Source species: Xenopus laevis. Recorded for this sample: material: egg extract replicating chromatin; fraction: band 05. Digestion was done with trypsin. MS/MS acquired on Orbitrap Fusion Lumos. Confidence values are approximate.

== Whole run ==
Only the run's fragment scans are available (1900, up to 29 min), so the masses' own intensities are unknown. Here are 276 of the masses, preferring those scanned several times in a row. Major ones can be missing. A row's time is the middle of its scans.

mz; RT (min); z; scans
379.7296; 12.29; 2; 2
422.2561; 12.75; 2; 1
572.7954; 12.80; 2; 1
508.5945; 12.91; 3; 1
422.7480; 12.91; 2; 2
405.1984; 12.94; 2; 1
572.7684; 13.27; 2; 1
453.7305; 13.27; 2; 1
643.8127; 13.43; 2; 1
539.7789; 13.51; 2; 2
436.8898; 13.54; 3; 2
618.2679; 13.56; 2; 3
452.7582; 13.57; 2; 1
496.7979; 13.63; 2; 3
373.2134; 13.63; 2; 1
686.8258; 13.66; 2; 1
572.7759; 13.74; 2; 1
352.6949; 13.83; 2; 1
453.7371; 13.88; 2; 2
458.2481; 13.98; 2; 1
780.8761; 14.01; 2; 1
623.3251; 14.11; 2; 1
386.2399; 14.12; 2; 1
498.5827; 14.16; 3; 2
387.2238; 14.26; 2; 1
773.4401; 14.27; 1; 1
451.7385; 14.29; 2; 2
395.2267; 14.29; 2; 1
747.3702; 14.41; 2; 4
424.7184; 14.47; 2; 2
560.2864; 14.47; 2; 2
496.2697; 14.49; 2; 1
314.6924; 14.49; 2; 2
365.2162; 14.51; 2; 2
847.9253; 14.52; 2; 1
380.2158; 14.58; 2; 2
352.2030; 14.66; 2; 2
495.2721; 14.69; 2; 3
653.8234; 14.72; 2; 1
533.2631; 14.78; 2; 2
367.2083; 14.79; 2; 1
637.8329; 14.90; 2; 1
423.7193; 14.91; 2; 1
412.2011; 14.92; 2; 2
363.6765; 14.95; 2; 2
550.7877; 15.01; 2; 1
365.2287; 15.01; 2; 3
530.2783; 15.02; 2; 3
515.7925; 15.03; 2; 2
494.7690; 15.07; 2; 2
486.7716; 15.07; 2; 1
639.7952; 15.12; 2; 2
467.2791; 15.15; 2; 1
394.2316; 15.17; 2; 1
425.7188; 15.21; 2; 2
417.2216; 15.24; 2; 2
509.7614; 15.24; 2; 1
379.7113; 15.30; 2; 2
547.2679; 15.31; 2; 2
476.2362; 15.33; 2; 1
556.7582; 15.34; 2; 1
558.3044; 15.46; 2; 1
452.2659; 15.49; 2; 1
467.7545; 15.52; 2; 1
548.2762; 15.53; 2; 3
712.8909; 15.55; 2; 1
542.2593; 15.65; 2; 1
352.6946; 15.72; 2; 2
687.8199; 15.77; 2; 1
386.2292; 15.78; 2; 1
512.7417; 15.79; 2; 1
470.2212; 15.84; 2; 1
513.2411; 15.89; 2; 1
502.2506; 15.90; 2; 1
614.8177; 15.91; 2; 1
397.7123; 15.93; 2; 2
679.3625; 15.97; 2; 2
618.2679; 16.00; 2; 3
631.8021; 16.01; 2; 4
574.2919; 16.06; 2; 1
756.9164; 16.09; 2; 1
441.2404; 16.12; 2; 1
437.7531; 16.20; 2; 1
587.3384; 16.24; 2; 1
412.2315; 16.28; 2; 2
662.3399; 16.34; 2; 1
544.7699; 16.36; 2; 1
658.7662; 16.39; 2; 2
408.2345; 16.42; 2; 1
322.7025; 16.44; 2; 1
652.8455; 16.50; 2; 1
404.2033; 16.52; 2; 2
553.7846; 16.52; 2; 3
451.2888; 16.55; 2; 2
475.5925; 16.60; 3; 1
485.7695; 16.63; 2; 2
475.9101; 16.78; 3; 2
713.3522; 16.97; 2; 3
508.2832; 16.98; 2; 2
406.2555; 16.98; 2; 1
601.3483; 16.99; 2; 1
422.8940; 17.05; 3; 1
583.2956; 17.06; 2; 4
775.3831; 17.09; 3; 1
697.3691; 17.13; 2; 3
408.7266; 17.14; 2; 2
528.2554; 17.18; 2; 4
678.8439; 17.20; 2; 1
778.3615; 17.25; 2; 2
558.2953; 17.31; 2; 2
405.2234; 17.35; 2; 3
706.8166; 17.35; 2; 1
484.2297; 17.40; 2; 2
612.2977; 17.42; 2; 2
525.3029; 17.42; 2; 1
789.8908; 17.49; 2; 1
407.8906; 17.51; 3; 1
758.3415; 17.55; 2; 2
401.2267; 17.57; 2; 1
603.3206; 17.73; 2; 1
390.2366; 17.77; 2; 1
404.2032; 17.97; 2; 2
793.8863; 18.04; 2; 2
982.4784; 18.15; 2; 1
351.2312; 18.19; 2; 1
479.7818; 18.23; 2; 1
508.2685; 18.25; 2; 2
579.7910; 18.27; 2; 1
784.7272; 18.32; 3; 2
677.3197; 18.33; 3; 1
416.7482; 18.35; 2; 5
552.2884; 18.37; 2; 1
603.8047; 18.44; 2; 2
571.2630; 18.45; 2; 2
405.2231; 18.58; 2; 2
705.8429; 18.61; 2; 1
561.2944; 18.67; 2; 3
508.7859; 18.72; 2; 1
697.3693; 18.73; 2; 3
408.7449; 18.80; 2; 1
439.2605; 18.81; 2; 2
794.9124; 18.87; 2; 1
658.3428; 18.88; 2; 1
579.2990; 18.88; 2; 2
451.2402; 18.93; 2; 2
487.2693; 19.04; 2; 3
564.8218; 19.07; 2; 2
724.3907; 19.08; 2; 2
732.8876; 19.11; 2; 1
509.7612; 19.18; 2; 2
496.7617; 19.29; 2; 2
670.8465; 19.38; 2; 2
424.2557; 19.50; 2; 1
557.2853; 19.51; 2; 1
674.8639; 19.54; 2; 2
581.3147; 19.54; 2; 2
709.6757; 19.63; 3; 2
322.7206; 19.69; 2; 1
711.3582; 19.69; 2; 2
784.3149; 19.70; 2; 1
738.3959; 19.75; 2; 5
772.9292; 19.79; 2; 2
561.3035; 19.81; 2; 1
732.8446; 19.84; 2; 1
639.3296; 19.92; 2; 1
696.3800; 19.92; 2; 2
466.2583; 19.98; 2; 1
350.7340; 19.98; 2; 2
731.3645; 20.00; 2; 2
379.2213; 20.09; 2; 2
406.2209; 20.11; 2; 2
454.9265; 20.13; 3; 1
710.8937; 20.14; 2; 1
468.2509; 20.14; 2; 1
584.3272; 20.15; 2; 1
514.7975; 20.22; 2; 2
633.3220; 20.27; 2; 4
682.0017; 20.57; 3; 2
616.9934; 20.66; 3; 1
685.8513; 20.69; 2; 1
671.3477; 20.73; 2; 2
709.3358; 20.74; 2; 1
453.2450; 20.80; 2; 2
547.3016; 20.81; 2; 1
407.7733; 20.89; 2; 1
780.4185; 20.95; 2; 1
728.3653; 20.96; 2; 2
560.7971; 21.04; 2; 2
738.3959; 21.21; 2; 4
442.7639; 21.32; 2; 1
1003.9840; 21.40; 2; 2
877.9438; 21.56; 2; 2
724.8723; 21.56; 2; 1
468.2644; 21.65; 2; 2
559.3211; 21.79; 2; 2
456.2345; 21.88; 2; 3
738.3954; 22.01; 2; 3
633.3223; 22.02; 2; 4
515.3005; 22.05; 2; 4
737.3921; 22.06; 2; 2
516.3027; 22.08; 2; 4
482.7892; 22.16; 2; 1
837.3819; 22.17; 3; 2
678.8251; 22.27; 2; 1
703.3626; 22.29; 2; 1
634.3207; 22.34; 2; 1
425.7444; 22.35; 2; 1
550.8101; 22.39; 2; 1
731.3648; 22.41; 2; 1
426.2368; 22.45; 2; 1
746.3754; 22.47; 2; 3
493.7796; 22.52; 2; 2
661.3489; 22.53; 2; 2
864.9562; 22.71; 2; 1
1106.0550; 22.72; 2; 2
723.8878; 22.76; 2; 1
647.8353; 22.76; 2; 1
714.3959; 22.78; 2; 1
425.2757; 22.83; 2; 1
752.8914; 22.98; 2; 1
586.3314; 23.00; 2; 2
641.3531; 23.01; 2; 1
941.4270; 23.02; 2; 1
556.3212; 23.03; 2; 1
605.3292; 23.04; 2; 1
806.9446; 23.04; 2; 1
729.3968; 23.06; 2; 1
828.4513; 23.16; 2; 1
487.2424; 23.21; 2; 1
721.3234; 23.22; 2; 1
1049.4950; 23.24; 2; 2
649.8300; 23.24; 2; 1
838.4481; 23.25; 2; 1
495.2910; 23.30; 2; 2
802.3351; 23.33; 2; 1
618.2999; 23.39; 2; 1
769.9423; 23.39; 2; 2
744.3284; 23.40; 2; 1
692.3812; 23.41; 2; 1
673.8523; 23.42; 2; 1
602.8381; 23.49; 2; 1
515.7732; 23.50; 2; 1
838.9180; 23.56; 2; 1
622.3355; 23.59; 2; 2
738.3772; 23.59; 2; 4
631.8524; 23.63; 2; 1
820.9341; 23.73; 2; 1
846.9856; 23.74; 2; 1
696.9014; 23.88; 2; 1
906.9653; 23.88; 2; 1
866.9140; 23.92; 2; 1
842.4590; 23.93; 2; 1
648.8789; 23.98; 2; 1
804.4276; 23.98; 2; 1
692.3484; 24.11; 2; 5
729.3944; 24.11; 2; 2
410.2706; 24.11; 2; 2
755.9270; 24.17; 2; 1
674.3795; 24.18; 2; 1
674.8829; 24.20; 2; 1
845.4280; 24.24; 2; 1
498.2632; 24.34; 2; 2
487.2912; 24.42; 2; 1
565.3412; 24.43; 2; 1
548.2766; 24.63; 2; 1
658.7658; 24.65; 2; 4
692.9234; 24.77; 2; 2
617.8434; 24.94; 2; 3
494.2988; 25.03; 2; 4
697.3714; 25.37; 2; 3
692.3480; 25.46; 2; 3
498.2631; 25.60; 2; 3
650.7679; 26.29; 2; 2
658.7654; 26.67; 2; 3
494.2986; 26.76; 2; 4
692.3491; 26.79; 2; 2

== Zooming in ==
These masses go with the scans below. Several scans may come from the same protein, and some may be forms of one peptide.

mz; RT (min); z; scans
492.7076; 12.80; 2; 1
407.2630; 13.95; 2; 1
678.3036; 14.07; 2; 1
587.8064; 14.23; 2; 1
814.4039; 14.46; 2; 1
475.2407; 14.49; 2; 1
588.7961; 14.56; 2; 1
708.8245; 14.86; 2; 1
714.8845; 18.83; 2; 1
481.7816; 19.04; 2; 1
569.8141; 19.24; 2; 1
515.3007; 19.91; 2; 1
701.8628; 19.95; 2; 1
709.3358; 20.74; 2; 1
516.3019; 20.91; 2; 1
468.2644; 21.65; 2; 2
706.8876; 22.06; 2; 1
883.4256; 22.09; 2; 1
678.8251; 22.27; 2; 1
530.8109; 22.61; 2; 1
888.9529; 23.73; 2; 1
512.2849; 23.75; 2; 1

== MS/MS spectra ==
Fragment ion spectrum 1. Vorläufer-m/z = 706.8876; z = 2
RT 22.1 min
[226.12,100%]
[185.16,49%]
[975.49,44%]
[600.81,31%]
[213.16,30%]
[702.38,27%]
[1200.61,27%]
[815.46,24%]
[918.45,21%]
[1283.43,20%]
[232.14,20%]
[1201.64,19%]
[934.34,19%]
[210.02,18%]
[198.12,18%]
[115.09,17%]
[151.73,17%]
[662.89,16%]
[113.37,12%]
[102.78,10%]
Best hit: VLPQGQGMLSGIGR
Probability correct: 60%
Protein: Nuclear pore complex protein Nup133 (XELAEV_18018579mg, A0A974DD84), if the peptide is right
Identified fragments:
m/z 232.14: y2
m/z 975.49: y10
m/z 1200.61: y12
m/z 600.81: y12(2+)
m/z 213.16: b2
m/z 185.16: a2

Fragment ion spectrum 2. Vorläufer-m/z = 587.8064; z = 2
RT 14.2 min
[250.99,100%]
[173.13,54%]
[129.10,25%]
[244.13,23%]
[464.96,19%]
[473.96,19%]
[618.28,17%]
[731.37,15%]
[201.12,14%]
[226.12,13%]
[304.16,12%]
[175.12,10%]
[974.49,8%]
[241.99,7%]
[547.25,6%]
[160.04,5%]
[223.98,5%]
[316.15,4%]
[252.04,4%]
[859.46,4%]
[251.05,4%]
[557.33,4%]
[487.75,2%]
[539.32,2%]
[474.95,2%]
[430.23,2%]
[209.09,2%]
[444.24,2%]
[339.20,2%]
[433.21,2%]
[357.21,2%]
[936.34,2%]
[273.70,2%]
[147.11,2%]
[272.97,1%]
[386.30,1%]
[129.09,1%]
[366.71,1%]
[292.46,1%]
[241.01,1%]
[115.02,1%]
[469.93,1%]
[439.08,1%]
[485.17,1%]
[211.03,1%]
Best hit: SIDKLANEER
Probability correct: 99%
Protein: Nuclear pore complex protein Nup133 (XELAEV_18018579mg, A0A974DD84)
Identified fragments:
m/z 175.12: y1
m/z 304.16: y2
m/z 433.21: y3
m/z 547.25: y4
m/z 618.28: y5
m/z 731.37: y6
m/z 859.46: y7
m/z 430.23: y7(2+)
m/z 974.49: y8
m/z 487.75: y8(2+)
m/z 201.12: b2
m/z 316.15: b3
m/z 444.24: b4
m/z 557.33: b5
m/z 539.32: b5-18
m/z 173.13: a2
m/z 357.21: int IDK

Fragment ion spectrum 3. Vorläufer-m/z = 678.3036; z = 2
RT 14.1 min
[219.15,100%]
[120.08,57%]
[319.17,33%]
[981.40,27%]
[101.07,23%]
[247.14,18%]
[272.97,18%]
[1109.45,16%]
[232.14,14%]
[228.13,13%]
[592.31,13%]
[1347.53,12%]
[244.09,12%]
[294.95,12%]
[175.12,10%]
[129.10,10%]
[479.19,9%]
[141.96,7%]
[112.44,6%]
Best hit: FVQDNC(cam)SSVSGR
Probability correct: 99%
Protein: RecQ-like DNA helicase BLM (blm.L, A0A1L8H1D5)
Identified fragments:
m/z 175.12: y1
m/z 232.14: y2
m/z 319.17: y3
m/z 592.31: y6
m/z 981.40: y9
m/z 1109.45: y10
m/z 247.14: b2
m/z 219.15: a2
m/z 228.13: int VQ
m/z 244.09: int QD
m/z 101.07: imm. Q
m/z 120.08: imm. F

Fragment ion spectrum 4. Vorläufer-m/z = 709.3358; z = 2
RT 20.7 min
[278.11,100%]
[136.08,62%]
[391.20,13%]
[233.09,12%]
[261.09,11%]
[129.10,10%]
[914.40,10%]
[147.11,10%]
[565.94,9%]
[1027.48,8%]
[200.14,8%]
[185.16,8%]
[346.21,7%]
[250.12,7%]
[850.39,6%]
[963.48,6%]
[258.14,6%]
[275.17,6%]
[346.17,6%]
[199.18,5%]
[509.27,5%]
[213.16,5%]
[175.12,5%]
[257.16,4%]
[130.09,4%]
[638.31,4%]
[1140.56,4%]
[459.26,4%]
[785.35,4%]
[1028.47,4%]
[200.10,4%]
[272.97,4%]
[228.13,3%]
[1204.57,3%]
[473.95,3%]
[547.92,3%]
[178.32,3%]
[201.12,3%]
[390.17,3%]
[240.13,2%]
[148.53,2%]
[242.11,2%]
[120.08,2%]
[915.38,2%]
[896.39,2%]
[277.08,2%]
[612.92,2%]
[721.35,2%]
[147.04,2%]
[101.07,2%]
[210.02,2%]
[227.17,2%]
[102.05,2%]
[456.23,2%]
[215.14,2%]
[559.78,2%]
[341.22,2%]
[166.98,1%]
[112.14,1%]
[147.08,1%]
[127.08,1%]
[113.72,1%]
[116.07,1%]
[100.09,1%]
Best hit: YNILEM(ox)EYAQK
Probability correct: 99%
Protein: Nuclear pore complex protein Nup133 (XELAEV_18018579mg, A0A974DD84)
Identified fragments:
m/z 147.11: y1
m/z 275.17: y2
m/z 346.21: y3
m/z 509.27: y4
m/z 638.31: y5
m/z 785.35: y6
m/z 914.40: y7
m/z 1027.48: y8
m/z 1140.56: y9
m/z 278.11: b2
m/z 391.20: b3
m/z 129.10: y1-18
m/z 130.09: y1-17
m/z 257.16: y2-18
m/z 258.14: y2-17
m/z 721.35: y6-64
m/z 896.39: y7-18
m/z 963.48: y8-64
m/z 261.09: b2-17
m/z 250.12: a2
m/z 200.10: int AQ
m/z 200.14: int NI-28
m/z 228.13: int NI
m/z 277.08: int EM(ox)
m/z 341.22: int NIL
m/z 390.17: int LEM(ox)
m/z 101.07: imm. Q
m/z 102.05: imm. E
m/z 136.08: imm. Y

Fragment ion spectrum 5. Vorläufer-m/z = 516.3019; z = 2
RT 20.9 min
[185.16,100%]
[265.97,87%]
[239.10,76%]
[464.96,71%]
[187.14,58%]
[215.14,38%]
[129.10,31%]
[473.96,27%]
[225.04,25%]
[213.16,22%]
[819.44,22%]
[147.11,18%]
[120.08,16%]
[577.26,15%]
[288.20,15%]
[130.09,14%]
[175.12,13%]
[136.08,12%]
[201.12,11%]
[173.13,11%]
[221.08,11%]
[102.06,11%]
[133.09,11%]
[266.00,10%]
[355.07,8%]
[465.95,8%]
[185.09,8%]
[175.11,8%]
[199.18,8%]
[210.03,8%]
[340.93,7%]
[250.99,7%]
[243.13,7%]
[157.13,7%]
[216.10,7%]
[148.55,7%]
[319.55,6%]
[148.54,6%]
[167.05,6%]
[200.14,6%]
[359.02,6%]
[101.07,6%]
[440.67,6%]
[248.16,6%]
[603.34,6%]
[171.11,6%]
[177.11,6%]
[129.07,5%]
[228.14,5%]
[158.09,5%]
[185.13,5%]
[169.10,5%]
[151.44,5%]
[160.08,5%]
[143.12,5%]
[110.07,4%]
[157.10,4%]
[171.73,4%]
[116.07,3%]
Best hit: none found

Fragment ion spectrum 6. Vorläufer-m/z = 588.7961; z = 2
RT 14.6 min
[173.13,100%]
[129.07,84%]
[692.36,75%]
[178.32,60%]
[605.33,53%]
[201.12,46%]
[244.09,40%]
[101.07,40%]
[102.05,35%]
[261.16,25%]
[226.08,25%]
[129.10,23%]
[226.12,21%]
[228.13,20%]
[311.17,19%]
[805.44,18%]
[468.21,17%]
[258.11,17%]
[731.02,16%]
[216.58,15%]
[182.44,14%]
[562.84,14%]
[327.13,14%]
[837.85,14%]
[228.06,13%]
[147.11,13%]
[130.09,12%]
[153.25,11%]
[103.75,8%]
Best hit: GAENLSGSSLNK
Probability correct: 99%
Protein: RecQ-like DNA helicase BLM (blm.L, A0A1L8H1D5)
Identified fragments:
m/z 147.11: y1
m/z 261.16: y2
m/z 605.33: y6
m/z 692.36: y7
m/z 805.44: y8
m/z 129.07: b2
m/z 258.11: b3
m/z 129.10: y1-18
m/z 130.09: y1-17
m/z 468.21: b5-17
m/z 101.07: a2
m/z 173.13: int LS-28
m/z 201.12: int LS
m/z 226.08: int EN-18
m/z 228.13: int NL
m/z 244.09: int EN
m/z 102.05: imm. E

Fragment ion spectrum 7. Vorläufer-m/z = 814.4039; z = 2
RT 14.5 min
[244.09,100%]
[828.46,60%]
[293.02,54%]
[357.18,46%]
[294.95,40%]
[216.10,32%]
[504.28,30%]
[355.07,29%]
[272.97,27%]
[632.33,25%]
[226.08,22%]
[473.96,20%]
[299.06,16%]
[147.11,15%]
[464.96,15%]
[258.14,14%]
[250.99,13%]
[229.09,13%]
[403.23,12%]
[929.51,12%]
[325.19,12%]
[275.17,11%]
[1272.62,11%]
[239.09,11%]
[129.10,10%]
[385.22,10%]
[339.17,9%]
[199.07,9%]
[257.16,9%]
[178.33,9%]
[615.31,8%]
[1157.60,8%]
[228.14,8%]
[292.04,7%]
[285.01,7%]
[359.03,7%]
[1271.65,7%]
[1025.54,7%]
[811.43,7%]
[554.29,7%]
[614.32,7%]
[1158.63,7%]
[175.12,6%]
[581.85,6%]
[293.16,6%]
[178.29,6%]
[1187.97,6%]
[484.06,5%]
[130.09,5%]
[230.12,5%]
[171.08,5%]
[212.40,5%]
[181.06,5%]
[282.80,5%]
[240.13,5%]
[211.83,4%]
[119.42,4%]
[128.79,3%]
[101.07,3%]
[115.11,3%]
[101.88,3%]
Best hit: NELNNNTPVQTQQK
Probability correct: 99%
Protein: Anillin (anln, Q801E2)
Identified fragments:
m/z 147.11: y1
m/z 275.17: y2
m/z 403.23: y3
m/z 504.28: y4
m/z 632.33: y5
m/z 828.46: y7
m/z 929.51: y8
m/z 1157.60: y10
m/z 1271.65: y11
m/z 244.09: b2
m/z 357.18: b3
m/z 129.10: y1-18
m/z 130.09: y1-17
m/z 257.16: y2-18
m/z 258.14: y2-17
m/z 385.22: y3-18
m/z 614.32: y5-18
m/z 615.31: y5-17
m/z 811.43: y7-17
m/z 1025.54: y9-18
m/z 226.08: b2-18
m/z 339.17: b3-18
m/z 216.10: a2
m/z 228.14: int LN
m/z 229.09: int NN
m/z 230.12: int QT
m/z 325.19: int PVQ
m/z 554.29: int PVQTQ
m/z 101.07: imm. Q

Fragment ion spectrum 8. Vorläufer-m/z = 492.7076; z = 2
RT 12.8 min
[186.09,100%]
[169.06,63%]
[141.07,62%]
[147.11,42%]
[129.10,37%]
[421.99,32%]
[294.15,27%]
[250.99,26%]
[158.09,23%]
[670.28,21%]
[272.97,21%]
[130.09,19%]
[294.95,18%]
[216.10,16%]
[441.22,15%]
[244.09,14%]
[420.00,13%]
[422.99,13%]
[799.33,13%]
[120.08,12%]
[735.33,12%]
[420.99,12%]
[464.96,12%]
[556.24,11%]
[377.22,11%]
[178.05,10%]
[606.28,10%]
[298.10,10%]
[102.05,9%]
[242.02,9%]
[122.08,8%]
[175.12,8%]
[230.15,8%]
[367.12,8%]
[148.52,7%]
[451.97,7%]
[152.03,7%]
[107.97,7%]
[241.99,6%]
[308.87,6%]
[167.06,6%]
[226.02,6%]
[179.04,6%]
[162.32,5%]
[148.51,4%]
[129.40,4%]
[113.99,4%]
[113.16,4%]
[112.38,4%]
Best hit: ANENDFM(ox)K
Probability correct: 99%
Protein: Nuclear pore complex protein Nup133 (XELAEV_18018579mg, A0A974DD84)
Identified fragments:
m/z 147.11: y1
m/z 294.15: y2
m/z 441.22: y3
m/z 556.24: y4
m/z 670.28: y5
m/z 799.33: y6
m/z 186.09: b2
m/z 129.10: y1-18
m/z 130.09: y1-17
m/z 230.15: y2-64
m/z 377.22: y3-64
m/z 735.33: y6-64
m/z 169.06: b2-17
m/z 298.10: b3-17
m/z 158.09: a2
m/z 216.10: int NE-28
m/z 244.09: int NE
m/z 102.05: imm. E
m/z 120.08: imm. F

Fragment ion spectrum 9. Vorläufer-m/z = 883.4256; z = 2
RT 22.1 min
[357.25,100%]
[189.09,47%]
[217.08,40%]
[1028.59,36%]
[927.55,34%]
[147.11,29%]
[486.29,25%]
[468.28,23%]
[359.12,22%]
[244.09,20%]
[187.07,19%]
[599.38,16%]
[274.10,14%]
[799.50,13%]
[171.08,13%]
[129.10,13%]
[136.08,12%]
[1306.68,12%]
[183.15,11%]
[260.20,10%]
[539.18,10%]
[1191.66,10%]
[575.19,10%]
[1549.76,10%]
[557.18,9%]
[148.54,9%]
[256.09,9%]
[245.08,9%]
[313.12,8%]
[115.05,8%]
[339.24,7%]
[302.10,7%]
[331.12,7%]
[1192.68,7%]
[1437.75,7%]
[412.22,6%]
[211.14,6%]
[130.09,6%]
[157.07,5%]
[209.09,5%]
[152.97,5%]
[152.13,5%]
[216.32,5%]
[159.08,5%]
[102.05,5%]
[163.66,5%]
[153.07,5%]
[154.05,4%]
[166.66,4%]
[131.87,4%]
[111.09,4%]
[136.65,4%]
Best hit: SEGGEDYTGATVIEPLK
Probability correct: 99%
Protein: DNA polymerase (pold1.L, Q642R8)
Identified fragments:
m/z 147.11: y1
m/z 260.20: y2
m/z 357.25: y3
m/z 486.29: y4
m/z 599.38: y5
m/z 799.50: y7
m/z 927.55: y9
m/z 1028.59: y10
m/z 1191.66: y11
m/z 1306.68: y12
m/z 1549.76: y15
m/z 217.08: b2
m/z 274.10: b3
m/z 331.12: b4
m/z 575.19: b6
m/z 129.10: y1-18
m/z 130.09: y1-17
m/z 339.24: y3-18
m/z 468.28: y4-18
m/z 256.09: b3-18
m/z 313.12: b4-18
m/z 557.18: b6-18
m/z 189.09: a2
m/z 115.05: int GG
m/z 183.15: int PL-28
m/z 187.07: int EG
m/z 211.14: int PL
m/z 244.09: int EGG
m/z 245.08: int ED
m/z 302.10: int GED
m/z 359.12: int GGED
m/z 102.05: imm. E
m/z 136.08: imm. Y

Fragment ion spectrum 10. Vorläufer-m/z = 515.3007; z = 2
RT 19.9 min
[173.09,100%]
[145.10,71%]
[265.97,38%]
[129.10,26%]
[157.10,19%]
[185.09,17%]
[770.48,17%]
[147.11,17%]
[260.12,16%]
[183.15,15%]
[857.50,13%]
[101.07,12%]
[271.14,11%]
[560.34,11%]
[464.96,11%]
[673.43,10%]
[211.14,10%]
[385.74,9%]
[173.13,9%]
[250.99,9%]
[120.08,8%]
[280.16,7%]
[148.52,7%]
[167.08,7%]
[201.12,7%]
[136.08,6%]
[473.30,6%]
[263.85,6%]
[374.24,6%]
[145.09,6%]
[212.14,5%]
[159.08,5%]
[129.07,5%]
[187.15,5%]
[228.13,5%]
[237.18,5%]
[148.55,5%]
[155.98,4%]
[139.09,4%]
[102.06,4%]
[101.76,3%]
Best hit: TASPLSVNIK
Probability correct: 99%
Protein: Anillin (anln, Q801E2)
Identified fragments:
m/z 147.11: y1
m/z 374.24: y3
m/z 473.30: y4
m/z 560.34: y5
m/z 673.43: y6
m/z 770.48: y7
m/z 385.74: y7(2+)
m/z 857.50: y8
m/z 173.09: b2
m/z 260.12: b3
m/z 129.10: y1-18
m/z 145.10: a2
m/z 157.10: int SP-28
m/z 159.08: int AS
m/z 167.08: int SP-18
m/z 173.13: int LS-28
m/z 183.15: int PL-28
m/z 185.09: int SP
m/z 201.12: int LS
m/z 211.14: int PL
m/z 228.13: int NI

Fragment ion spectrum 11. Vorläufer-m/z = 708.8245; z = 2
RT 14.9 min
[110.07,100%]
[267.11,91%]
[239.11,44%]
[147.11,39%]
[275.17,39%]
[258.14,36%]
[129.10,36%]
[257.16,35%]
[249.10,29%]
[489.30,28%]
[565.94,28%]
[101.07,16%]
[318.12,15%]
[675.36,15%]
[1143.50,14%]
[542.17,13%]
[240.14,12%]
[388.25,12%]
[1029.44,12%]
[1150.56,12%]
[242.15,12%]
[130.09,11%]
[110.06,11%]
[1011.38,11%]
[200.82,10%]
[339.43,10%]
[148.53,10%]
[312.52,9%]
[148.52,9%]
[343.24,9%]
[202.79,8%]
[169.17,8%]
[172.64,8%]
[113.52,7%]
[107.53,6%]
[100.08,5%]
Best hit: HEC(cam)DTVADTLQK
Probability correct: 99%
Protein: RecQ-like DNA helicase BLM (blm.L, A0A1L8H1D5)
Identified fragments:
m/z 147.11: y1
m/z 275.17: y2
m/z 388.25: y3
m/z 489.30: y4
m/z 267.11: b2
m/z 542.17: b4
m/z 129.10: y1-18
m/z 130.09: y1-17
m/z 257.16: y2-18
m/z 258.14: y2-17
m/z 249.10: b2-18
m/z 1011.38: b9-18
m/z 239.11: a2
m/z 242.15: int LQ
m/z 101.07: imm. Q
m/z 110.07: imm. H

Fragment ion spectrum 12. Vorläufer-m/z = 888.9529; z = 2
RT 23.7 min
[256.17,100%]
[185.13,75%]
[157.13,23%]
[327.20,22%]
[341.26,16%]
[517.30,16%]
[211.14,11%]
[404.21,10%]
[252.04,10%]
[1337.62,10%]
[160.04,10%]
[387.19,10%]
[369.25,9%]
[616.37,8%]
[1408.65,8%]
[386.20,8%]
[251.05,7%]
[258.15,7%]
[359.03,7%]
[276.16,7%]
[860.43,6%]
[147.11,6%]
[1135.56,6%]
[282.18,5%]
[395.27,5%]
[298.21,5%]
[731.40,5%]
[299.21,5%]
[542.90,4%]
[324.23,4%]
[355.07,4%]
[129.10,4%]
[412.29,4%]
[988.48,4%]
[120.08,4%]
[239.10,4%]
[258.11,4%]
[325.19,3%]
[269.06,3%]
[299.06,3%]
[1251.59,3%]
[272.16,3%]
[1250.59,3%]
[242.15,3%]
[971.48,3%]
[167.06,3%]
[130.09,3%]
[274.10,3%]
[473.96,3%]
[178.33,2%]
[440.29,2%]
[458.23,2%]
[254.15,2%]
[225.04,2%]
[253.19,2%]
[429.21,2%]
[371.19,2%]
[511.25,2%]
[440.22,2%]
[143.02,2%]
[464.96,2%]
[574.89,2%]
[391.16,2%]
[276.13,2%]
Best hit: LAALASDFQEDVLQEK
Probability correct: 99%
Protein: Nuclear pore complex protein Nup133 (XELAEV_18018579mg, A0A974DD84)
Identified fragments:
m/z 147.11: y1
m/z 276.16: y2
m/z 404.21: y3
m/z 517.30: y4
m/z 616.37: y5
m/z 731.40: y6
m/z 860.43: y7
m/z 1135.56: y9
m/z 1250.59: y10
m/z 1337.62: y11
m/z 1408.65: y12
m/z 185.13: b2
m/z 256.17: b3
m/z 369.25: b4
m/z 440.29: b5
m/z 129.10: y1-18
m/z 130.09: y1-17
m/z 258.15: y2-18
m/z 386.20: y3-18
m/z 387.19: y3-17
m/z 971.48: y8-17
m/z 157.13: a2
m/z 341.26: a4
m/z 412.29: a5
m/z 242.15: int LQ
m/z 254.15: int LAS-18
m/z 258.11: int QE
m/z 272.16: int LAS
m/z 274.10: int ASD
m/z 327.20: int AALA
m/z 371.19: int LQE
m/z 391.16: int DFQ
m/z 120.08: imm. F
m/z 1251.59: y10 13C

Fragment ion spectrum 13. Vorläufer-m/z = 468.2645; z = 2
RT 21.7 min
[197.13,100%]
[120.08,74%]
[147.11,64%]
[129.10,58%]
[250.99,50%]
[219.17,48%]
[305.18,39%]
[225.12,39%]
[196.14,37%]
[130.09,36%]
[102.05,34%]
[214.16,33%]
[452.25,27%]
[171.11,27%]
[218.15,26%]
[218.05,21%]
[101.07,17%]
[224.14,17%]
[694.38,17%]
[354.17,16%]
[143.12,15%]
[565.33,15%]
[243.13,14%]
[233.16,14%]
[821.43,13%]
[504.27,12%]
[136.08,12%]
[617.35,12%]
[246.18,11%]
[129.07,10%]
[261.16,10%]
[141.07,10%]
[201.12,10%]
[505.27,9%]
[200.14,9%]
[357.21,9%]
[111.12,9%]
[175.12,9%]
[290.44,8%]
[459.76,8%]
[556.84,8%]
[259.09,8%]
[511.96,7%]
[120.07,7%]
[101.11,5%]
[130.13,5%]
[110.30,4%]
Best hit: QLELFSAK
Probability correct: 99%
Protein: RecQ-like DNA helicase BLM (blm.L, A0A1L8H1D5)
Identified fragments:
m/z 147.11: y1
m/z 218.15: y2
m/z 305.18: y3
m/z 452.25: y4
m/z 565.33: y5
m/z 694.38: y6
m/z 129.10: y1-18
m/z 130.09: y1-17
m/z 200.14: y2-18
m/z 201.12: y2-17
m/z 224.14: b2-18
m/z 225.12: b2-17
m/z 354.17: b3-17
m/z 101.07: a1
m/z 214.16: a2
m/z 233.16: int LF-28
m/z 243.13: int LE
m/z 261.16: int LF
m/z 101.11: imm. K
m/z 102.05: imm. E
m/z 120.08: imm. F

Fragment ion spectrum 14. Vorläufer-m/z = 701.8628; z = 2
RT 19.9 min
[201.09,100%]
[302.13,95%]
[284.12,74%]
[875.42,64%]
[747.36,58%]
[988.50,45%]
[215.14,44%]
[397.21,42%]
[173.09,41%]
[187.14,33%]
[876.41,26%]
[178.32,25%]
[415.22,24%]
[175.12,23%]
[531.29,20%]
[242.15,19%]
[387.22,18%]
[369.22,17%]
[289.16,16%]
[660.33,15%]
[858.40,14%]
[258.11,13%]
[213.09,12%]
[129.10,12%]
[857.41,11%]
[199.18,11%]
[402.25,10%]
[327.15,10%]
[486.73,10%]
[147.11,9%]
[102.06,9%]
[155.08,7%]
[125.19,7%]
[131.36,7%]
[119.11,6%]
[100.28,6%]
Best hit: AETLLQSEELNR
Probability correct: 99%
Protein: a variant or close relative of Nuclear pore complex protein Nup133 (XELAEV_18018579mg, A0A974DD84)
Identified fragments:
m/z 175.12: y1
m/z 289.16: y2
m/z 402.25: y3
m/z 531.29: y4
m/z 660.33: y5
m/z 747.36: y6
m/z 875.42: y7
m/z 988.50: y8
m/z 201.09: b2
m/z 302.13: b3
m/z 415.22: b4
m/z 857.41: y7-18
m/z 858.40: y7-17
m/z 284.12: b3-18
m/z 397.21: b4-18
m/z 173.09: a2
m/z 387.22: a4
m/z 187.14: int TL-28
m/z 215.14: int TL
m/z 242.15: int LQ
m/z 102.06: imm. E

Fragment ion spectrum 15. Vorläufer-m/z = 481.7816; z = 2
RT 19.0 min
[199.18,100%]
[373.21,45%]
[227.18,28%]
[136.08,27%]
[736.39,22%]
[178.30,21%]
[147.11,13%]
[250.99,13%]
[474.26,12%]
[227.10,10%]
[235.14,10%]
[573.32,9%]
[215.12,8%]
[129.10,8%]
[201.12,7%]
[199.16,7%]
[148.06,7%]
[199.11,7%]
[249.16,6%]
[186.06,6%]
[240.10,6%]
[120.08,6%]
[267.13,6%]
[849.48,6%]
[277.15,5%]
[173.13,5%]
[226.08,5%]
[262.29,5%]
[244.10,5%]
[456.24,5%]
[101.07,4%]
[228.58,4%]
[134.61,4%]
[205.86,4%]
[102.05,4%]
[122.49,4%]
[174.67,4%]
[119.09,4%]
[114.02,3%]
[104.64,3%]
Best hit: LLYVTPEK
Probability correct: 99%
Protein: RecQ-like DNA helicase BLM (blm.L, A0A1L8H1D5)
Identified fragments:
m/z 147.11: y1
m/z 373.21: y3
m/z 474.26: y4
m/z 573.32: y5
m/z 736.39: y6
m/z 849.48: y7
m/z 227.18: b2
m/z 129.10: y1-18
m/z 456.24: y4-18
m/z 199.18: a2
m/z 173.13: int VT-28
m/z 199.11: int TP
m/z 201.12: int VT
m/z 227.10: int PE
m/z 249.16: int LY-28
m/z 277.15: int LY
m/z 102.05: imm. E
m/z 136.08: imm. Y

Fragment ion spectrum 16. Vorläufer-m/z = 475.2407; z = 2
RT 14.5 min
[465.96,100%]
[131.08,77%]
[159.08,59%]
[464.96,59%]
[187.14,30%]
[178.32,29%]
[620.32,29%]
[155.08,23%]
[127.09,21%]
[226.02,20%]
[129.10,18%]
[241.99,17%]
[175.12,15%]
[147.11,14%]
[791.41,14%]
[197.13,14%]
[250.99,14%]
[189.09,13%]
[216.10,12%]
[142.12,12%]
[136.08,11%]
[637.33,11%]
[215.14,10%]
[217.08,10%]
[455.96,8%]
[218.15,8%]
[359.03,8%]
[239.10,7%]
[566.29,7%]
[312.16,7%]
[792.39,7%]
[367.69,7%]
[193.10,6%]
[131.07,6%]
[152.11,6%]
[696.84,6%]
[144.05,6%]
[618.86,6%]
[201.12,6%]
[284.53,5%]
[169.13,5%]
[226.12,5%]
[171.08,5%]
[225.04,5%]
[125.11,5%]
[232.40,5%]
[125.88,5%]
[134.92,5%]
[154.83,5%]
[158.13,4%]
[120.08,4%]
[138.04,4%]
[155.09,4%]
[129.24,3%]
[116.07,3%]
Best hit: SAGPANFSAK
Probability correct: 90%
Protein: RecQ-like DNA helicase BLM (blm.L, A0A1L8H1D5)
Identified fragments:
m/z 147.11: y1
m/z 218.15: y2
m/z 566.29: y5
m/z 637.33: y6
m/z 367.69: y7(2+)
m/z 791.41: y8
m/z 159.08: b2
m/z 216.10: b3
m/z 129.10: y1-18
m/z 201.12: y2-17
m/z 131.08: a2
m/z 226.12: int AGP
m/z 120.08: imm. F

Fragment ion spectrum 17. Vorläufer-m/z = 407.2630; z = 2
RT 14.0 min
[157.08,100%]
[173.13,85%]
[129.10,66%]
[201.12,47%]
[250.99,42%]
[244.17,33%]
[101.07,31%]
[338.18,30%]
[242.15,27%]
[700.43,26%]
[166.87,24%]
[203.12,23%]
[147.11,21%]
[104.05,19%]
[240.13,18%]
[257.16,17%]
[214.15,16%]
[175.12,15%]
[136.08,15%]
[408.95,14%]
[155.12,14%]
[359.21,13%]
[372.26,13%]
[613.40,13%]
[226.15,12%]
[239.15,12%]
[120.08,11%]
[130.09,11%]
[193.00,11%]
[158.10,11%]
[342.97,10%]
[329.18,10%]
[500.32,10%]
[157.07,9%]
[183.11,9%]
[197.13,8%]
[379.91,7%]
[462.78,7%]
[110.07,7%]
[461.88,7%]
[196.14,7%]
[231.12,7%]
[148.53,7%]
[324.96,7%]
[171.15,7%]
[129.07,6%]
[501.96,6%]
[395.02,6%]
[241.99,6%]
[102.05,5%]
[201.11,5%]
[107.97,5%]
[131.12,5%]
Best hit: VTIQKPK
Probability correct: 35%
Runners-up: LSLQKPK [30%]; ISLGAPKK [10%]; LSLKQPK [10%]
Another sequence also explains some of the peaks.
Identified fragments (best match):
m/z 147.11: y1
m/z 244.17: y2
m/z 372.26: y3
m/z 500.32: y4
m/z 613.40: y5
m/z 201.12: b2
m/z 129.10: y1-18
m/z 130.09: y1-17
m/z 226.15: y2-18
m/z 242.15: y4-17(2+)
m/z 183.11: b2-18
m/z 173.13: a2
m/z 101.07: imm. Q

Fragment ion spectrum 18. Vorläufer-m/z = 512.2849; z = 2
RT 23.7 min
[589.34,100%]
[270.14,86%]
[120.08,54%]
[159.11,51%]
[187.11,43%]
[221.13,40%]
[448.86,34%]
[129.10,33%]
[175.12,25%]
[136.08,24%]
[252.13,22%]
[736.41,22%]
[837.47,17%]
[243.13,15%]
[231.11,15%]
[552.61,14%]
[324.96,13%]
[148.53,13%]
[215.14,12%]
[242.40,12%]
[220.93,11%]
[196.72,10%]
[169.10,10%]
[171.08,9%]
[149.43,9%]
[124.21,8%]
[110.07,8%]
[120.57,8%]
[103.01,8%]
Best hit: VSTFPFLGR
Probability correct: 85%
Protein: DNA polymerase (pold1.L, Q642R8)
Identified fragments:
m/z 175.12: y1
m/z 589.34: y5
m/z 736.41: y6
m/z 187.11: b2
m/z 169.10: b2-18
m/z 270.14: b3-18
m/z 159.11: a2
m/z 120.08: imm. F

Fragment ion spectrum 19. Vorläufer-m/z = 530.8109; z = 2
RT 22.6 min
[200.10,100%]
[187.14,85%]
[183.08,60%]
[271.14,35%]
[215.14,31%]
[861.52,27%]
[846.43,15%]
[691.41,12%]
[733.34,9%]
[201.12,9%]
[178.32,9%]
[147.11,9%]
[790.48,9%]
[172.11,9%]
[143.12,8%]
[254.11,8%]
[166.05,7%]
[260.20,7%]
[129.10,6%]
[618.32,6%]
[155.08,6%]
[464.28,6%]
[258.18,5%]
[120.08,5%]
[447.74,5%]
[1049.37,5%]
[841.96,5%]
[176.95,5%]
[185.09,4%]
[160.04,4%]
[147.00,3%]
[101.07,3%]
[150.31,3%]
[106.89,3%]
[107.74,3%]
Best hit: AQAVLNGFLK
Probability correct: 99%
Protein: RecQ-like DNA helicase BLM (blm.L, A0A1L8H1D5)
Identified fragments:
m/z 147.11: y1
m/z 260.20: y2
m/z 464.28: y4
m/z 691.41: y6
m/z 790.48: y7
m/z 861.52: y8
m/z 200.10: b2
m/z 271.14: b3
m/z 129.10: y1-18
m/z 183.08: b2-17
m/z 254.11: b3-17
m/z 172.11: a2
m/z 101.07: imm. Q
m/z 120.08: imm. F

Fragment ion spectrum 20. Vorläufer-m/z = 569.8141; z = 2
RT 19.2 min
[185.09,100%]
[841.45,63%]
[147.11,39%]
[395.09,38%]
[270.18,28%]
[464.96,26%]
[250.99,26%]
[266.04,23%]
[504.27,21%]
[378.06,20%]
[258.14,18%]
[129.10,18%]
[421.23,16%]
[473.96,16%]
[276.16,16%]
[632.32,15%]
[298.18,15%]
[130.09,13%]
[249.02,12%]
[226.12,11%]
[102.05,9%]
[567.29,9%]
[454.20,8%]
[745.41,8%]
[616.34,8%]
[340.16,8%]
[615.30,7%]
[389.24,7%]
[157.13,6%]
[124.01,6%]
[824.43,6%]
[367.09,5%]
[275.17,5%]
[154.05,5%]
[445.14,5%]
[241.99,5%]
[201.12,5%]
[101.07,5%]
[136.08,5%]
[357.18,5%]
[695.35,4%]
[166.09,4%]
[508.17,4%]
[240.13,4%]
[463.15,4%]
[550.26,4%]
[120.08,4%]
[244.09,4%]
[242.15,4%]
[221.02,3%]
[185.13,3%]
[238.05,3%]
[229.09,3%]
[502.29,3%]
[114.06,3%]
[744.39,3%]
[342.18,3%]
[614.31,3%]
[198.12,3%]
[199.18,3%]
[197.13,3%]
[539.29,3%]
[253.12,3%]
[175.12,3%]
Best hit: (ac)-AALPQNNLQK
Probability correct: 99%
Protein: RecQ-like DNA helicase BLM (blm.L, A0A1L8H1D5)
Identified fragments:
m/z 147.11: y1
m/z 275.17: y2
m/z 502.29: y4
m/z 616.34: y5
m/z 744.39: y6
m/z 841.45: y7
m/z 421.23: y7(2+)
m/z 114.06: b1
m/z 185.09: b2
m/z 298.18: b3
m/z 129.10: y1-18
m/z 130.09: y1-17
m/z 258.14: y2-17
m/z 824.43: y7-17
m/z 270.18: a3
m/z 157.13: int AL-28
m/z 185.13: int AL
m/z 198.12: int PQ-28
m/z 226.12: int PQ
m/z 229.09: int NN
m/z 242.15: int LQ
m/z 340.16: int PQN
m/z 342.18: int NNL
m/z 454.20: int PQNN
m/z 567.29: int PQNNL
m/z 695.35: int PQNNLQ
m/z 101.07: imm. Q

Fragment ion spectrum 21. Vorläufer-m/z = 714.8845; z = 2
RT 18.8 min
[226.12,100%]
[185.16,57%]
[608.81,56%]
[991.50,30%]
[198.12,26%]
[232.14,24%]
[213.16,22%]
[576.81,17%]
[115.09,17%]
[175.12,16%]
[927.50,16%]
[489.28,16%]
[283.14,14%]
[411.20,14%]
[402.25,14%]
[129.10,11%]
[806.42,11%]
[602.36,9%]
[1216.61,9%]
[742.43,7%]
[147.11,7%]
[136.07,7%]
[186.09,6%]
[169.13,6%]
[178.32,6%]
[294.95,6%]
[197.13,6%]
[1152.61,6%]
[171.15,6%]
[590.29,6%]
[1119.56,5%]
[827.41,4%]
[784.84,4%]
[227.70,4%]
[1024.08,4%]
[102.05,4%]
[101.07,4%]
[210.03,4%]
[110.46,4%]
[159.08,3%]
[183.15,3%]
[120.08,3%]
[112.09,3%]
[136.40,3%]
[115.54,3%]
Best hit: VLPQGQGM(ox)LSGIGR
Probability correct: 99%
Protein: Nuclear pore complex protein Nup133 (XELAEV_18018579mg, A0A974DD84)
Identified fragments:
m/z 175.12: y1
m/z 232.14: y2
m/z 402.25: y4
m/z 489.28: y5
m/z 602.36: y6
m/z 806.42: y8
m/z 991.50: y10
m/z 1119.56: y11
m/z 1216.61: y12
m/z 608.81: y12(2+)
m/z 213.16: b2
m/z 827.41: b8
m/z 927.50: y10-64
m/z 1152.61: y12-64
m/z 576.81: y12-64(2+)
m/z 185.16: a2
m/z 186.09: int QG
m/z 198.12: int PQ-28
m/z 226.12: int PQ
m/z 283.14: int PQG
m/z 411.20: int PQGQ
m/z 101.07: imm. Q
m/z 112.09: imm. R-17

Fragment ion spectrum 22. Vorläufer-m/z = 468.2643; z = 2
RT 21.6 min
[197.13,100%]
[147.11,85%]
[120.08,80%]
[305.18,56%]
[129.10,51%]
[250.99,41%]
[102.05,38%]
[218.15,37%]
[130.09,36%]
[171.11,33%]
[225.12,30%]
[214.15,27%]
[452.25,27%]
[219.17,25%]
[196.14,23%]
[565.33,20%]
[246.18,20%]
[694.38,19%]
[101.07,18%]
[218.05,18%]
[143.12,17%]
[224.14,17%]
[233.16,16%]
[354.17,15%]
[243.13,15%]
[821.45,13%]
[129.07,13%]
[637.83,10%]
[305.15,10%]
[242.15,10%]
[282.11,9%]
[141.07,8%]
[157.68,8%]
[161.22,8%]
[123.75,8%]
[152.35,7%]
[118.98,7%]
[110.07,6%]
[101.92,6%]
Same precursor as scan 13 and at about the same time. The peaks in common include that scan's y1, y2, y3, y4, y5 and y6.
Best hit: QLELFSAK
Probability correct: 99%
Protein: RecQ-like DNA helicase BLM (blm.L, A0A1L8H1D5)
Identified fragments:
m/z 147.11: y1
m/z 218.15: y2
m/z 305.18: y3
m/z 452.25: y4
m/z 565.33: y5
m/z 694.38: y6
m/z 242.15: b2
m/z 129.10: y1-18
m/z 130.09: y1-17
m/z 224.14: b2-18
m/z 225.12: b2-17
m/z 354.17: b3-17
m/z 101.07: a1
m/z 214.15: a2
m/z 243.13: int LE
m/z 102.05: imm. E
m/z 120.08: imm. F

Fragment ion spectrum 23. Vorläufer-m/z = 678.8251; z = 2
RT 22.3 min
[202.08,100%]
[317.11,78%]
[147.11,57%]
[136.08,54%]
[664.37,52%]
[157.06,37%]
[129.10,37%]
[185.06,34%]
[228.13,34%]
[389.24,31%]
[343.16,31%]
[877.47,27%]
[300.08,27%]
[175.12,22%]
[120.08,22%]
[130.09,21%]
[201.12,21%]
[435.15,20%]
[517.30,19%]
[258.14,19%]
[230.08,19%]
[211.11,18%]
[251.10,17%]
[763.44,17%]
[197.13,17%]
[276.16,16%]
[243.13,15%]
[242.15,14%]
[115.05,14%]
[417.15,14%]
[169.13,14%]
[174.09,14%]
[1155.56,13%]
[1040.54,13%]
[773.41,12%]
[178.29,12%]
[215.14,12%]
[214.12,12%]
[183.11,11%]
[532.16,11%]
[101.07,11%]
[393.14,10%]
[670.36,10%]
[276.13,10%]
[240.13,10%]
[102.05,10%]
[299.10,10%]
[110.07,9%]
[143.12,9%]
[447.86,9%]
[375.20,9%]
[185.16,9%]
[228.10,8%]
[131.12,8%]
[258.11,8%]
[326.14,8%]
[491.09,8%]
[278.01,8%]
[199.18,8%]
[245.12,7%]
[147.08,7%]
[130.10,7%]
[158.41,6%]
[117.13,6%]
Best hit: SNDYNVFQLEK
Probability correct: 99%
Protein: ATPase family AAA domain-containing protein 2 (atad2.S, A0A8J1L5R7)
Identified fragments:
m/z 147.11: y1
m/z 276.16: y2
m/z 389.24: y3
m/z 517.30: y4
m/z 664.37: y5
m/z 763.44: y6
m/z 877.47: y7
m/z 1040.54: y8
m/z 1155.56: y9
m/z 202.08: b2
m/z 317.11: b3
m/z 129.10: y1-18
m/z 130.09: y1-17
m/z 258.14: y2-18
m/z 185.06: b2-17
m/z 299.10: b3-18
m/z 300.08: b3-17
m/z 174.09: a2
m/z 214.12: int NV
m/z 215.14: int LE-28
m/z 230.08: int ND
m/z 242.15: int QL
m/z 243.13: int LE
m/z 375.20: int VFQ
m/z 393.14: int NDY
m/z 101.07: imm. Q
m/z 102.05: imm. E
m/z 120.08: imm. F
m/z 136.08: imm. Y

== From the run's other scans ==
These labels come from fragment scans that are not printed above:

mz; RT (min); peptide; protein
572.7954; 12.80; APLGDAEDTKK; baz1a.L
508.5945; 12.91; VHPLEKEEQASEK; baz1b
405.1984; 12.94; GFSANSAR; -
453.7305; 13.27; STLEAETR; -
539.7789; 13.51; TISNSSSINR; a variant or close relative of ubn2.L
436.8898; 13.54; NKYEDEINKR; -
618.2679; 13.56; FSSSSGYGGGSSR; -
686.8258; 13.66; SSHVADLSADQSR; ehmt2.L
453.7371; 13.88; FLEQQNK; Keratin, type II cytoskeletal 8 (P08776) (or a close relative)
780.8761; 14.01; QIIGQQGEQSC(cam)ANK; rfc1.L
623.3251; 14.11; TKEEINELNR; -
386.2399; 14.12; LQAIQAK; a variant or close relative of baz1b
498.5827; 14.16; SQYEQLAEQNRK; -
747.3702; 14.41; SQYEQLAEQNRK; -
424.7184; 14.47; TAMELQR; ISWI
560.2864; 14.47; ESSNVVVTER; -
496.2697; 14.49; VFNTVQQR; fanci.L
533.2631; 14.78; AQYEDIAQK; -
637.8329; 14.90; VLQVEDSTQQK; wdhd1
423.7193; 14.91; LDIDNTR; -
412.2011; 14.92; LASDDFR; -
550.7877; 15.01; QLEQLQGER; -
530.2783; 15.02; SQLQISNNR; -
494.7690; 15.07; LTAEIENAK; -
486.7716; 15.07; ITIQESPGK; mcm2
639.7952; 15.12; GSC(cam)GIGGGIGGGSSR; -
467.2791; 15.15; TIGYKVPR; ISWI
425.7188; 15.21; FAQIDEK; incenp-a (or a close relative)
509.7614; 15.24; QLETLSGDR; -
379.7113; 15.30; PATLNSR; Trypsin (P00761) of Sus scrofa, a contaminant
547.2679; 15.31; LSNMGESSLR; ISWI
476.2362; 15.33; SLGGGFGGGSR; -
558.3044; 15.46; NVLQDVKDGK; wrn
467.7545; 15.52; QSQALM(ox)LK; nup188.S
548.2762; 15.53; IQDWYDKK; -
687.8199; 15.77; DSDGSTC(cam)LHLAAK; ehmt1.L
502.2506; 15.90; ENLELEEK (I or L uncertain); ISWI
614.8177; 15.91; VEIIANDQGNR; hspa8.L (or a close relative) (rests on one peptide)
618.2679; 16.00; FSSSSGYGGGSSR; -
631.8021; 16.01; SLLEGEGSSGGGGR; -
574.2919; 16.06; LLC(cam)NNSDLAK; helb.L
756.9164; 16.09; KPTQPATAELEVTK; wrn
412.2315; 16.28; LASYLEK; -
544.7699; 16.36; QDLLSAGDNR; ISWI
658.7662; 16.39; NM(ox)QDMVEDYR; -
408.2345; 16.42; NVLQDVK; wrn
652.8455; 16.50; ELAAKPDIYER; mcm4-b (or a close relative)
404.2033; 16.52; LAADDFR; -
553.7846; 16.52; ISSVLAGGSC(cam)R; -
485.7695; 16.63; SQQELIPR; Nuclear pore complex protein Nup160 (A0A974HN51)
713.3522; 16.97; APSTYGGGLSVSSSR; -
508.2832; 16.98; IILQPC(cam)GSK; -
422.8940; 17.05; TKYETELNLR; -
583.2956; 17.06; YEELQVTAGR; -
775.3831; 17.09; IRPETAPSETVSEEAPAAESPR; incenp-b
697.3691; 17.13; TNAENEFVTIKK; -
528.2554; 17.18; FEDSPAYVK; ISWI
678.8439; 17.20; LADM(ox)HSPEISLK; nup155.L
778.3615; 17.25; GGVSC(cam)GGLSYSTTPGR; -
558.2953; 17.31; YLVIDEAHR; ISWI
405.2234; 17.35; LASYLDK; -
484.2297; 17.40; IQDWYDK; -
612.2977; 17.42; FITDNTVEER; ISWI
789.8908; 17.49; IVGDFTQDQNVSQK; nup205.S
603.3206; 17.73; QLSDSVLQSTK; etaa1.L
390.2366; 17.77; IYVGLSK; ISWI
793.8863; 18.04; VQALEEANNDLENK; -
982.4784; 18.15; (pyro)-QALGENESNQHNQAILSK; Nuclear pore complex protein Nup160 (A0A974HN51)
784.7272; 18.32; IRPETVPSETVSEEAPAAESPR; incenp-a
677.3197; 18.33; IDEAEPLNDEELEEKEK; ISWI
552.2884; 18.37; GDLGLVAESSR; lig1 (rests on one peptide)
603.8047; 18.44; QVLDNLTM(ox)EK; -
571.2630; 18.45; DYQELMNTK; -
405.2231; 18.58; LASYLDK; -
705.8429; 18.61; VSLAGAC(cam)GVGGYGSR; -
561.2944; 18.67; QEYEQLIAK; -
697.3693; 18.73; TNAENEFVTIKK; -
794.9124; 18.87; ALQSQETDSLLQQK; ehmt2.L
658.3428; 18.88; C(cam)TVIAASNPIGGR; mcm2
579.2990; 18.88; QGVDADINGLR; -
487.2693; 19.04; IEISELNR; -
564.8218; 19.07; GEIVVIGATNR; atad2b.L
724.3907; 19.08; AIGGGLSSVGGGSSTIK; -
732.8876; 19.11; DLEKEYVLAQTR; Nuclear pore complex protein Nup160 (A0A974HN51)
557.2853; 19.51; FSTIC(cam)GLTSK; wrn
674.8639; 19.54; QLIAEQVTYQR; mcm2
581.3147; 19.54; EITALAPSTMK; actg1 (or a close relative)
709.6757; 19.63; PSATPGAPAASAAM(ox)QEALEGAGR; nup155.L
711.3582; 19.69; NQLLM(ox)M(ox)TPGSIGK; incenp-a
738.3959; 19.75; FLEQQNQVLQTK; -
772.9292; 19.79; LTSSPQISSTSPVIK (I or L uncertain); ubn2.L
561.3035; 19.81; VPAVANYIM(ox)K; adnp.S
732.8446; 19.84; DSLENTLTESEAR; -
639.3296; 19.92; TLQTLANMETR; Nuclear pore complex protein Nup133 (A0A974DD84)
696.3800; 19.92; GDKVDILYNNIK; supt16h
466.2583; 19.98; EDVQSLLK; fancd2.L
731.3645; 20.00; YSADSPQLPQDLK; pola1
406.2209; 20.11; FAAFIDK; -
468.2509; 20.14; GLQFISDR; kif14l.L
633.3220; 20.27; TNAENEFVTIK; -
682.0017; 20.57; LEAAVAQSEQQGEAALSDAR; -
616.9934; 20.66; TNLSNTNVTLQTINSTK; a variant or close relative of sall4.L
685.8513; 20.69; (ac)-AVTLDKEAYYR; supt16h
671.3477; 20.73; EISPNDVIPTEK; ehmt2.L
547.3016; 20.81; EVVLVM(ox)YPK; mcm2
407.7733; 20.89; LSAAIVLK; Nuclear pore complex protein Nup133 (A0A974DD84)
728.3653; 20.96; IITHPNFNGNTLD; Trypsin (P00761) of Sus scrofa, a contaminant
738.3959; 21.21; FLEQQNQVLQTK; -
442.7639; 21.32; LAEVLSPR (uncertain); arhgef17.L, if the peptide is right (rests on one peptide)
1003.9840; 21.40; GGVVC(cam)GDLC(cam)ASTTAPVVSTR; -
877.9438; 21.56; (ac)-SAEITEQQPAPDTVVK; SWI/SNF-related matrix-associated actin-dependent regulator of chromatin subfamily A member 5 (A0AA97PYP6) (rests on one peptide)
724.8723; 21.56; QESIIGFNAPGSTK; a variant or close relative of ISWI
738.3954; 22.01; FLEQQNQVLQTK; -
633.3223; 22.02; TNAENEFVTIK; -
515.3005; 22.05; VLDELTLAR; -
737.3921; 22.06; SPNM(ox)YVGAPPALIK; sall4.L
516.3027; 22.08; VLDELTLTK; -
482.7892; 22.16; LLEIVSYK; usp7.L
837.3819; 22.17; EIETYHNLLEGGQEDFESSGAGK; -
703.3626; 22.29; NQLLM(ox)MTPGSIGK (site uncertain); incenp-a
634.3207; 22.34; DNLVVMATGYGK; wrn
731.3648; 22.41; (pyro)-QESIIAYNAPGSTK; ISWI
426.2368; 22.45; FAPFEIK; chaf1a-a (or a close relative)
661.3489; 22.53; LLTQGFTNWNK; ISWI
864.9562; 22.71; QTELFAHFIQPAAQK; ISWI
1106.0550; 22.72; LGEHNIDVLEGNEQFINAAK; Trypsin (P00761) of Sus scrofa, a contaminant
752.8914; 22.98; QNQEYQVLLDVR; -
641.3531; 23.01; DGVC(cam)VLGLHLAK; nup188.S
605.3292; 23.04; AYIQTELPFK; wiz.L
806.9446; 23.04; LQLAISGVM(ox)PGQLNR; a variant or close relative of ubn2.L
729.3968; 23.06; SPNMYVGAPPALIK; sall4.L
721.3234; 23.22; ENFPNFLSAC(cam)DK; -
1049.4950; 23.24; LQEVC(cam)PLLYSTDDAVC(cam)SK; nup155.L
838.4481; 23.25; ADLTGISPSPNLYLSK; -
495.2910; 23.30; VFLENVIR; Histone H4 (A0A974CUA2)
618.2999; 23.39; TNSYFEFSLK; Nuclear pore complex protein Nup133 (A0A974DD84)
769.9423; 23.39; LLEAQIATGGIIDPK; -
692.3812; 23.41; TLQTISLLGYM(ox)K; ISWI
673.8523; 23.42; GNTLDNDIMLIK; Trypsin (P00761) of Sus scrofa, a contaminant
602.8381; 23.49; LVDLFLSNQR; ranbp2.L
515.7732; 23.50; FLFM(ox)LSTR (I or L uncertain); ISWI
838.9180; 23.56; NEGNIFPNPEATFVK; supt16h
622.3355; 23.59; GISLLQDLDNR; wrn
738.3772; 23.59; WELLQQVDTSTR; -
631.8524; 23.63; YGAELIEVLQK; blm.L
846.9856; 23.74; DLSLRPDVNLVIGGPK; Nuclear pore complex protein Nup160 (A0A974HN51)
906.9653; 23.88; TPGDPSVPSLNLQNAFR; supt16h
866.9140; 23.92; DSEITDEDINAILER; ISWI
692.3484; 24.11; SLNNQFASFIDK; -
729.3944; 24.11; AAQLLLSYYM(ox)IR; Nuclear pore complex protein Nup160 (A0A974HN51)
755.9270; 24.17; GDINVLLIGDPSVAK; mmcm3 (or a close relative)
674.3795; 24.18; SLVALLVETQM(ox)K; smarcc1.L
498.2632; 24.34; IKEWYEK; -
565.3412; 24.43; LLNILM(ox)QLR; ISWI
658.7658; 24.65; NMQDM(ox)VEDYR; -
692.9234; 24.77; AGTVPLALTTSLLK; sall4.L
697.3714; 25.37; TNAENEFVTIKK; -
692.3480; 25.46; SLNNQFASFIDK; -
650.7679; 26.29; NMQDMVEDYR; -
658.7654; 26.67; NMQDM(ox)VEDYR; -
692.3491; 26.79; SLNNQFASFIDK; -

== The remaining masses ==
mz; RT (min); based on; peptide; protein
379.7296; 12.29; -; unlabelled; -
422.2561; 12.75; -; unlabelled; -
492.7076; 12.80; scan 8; ANENDFM(ox)K; Nuclear pore complex protein Nup133 (A0A974DD84)
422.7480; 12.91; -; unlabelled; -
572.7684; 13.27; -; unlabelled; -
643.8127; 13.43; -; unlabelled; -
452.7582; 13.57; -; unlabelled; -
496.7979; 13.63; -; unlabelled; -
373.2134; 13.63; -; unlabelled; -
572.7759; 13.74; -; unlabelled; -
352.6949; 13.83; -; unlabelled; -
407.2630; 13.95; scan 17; VTIQKPK (only a guess); -
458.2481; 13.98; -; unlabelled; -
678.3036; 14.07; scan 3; FVQDNC(cam)SSVSGR; blm.L
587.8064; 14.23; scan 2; SIDKLANEER; Nuclear pore complex protein Nup133 (A0A974DD84)
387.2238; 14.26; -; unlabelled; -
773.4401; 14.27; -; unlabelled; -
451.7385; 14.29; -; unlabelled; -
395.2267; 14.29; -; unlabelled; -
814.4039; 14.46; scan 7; NELNNNTPVQTQQK; anln
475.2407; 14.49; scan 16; SAGPANFSAK; blm.L
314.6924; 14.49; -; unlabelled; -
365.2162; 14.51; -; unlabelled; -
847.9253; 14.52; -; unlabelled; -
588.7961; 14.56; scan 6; GAENLSGSSLNK; blm.L
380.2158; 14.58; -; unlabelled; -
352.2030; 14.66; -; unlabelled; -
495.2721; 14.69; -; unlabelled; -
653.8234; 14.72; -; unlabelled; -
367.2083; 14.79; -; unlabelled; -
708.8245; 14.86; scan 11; HEC(cam)DTVADTLQK; blm.L
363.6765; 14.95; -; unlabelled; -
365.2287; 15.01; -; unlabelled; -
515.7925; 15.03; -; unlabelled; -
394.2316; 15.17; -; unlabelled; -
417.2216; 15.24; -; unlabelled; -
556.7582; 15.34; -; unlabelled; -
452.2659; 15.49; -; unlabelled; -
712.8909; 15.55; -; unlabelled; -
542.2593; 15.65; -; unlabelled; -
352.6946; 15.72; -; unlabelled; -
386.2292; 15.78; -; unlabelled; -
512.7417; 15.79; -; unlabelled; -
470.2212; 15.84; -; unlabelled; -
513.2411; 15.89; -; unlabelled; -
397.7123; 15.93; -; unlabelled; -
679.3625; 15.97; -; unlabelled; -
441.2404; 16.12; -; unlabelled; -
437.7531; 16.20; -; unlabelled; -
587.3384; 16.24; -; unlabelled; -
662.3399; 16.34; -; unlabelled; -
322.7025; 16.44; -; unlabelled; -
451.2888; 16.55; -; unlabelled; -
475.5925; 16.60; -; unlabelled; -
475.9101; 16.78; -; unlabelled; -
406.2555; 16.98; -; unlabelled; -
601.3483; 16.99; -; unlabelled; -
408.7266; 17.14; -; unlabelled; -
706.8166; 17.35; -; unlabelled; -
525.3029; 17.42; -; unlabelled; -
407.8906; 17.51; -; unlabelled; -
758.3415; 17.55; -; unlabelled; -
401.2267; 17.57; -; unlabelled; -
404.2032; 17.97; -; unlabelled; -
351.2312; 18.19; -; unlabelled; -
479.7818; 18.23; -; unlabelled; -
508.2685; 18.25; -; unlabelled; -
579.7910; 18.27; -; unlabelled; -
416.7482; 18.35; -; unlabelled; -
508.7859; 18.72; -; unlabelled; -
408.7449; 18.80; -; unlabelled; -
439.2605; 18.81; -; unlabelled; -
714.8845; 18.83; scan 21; VLPQGQGM(ox)LSGIGR; Nuclear pore complex protein Nup133 (A0A974DD84)
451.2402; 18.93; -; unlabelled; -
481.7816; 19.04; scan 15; LLYVTPEK; blm.L
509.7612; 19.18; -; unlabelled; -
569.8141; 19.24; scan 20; (ac)-AALPQNNLQK; blm.L
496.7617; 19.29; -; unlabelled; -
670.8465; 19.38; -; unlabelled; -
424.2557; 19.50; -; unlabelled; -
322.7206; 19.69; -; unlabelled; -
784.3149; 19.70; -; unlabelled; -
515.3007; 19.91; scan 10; TASPLSVNIK; anln
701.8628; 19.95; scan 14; AETLLQSEELNR; a variant or close relative of Nuclear pore complex protein Nup133 (A0A974DD84)
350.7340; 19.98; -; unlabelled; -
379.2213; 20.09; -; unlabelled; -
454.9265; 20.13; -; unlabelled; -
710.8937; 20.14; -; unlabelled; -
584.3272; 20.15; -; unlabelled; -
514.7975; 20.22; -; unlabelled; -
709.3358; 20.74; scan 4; YNILEM(ox)EYAQK; Nuclear pore complex protein Nup133 (A0A974DD84)
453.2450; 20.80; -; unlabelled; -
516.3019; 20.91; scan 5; unlabelled; -
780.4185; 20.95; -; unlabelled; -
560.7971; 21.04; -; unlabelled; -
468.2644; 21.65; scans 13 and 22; QLELFSAK; blm.L
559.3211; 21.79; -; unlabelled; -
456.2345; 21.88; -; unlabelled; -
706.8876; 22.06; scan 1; VLPQGQGMLSGIGR (uncertain); Nuclear pore complex protein Nup133 (A0A974DD84), if the peptide is right
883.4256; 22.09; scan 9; SEGGEDYTGATVIEPLK; pold1.L
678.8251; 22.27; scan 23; SNDYNVFQLEK; atad2.S
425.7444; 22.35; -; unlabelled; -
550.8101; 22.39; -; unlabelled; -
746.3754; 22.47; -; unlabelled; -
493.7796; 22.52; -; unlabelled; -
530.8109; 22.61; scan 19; AQAVLNGFLK; blm.L
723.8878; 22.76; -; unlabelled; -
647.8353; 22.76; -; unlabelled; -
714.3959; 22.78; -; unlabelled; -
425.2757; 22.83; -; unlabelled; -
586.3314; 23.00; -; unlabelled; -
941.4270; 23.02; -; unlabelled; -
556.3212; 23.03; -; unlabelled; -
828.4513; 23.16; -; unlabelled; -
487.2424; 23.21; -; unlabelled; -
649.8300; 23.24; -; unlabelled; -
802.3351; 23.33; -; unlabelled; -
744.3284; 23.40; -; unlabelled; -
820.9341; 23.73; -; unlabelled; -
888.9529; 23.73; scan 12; LAALASDFQEDVLQEK; Nuclear pore complex protein Nup133 (A0A974DD84)
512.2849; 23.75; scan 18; VSTFPFLGR; pold1.L
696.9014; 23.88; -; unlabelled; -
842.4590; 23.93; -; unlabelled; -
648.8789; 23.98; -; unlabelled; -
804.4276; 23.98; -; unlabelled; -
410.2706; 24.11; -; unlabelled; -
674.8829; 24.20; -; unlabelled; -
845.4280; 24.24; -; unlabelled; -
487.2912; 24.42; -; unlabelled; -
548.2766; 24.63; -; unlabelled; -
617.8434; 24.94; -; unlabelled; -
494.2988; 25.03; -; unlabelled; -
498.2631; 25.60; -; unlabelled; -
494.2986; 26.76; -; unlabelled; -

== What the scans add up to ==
- Scans 2, 4, 8, 12, 14 and 21: 6 peptides of Nuclear pore complex protein Nup133 (XELAEV_18018579mg, A0A974DD84) or of its close relatives. Scan 1 may belong here too.
- Scans 3, 6, 11, 13, 15, 16, 19, 20 and 22: 8 peptides of RecQ-like DNA helicase BLM (blm.L, A0A1L8H1D5). These scans cover residues 2-19, 417-428, 717-724, 854-865, 1042-1053, 1131-1140 and 1254-1263 of its 1367 residues.
- Scans 7 and 10: 2 peptides of Anillin (anln, Q801E2). These scans cover residues 345-358 and 702-711 of its 1116 residues.
- Scans 9 and 18: 2 peptides of DNA polymerase (pold1.L, Q642R8). These scans cover residues 420-428 and 580-596 of its 1109 residues.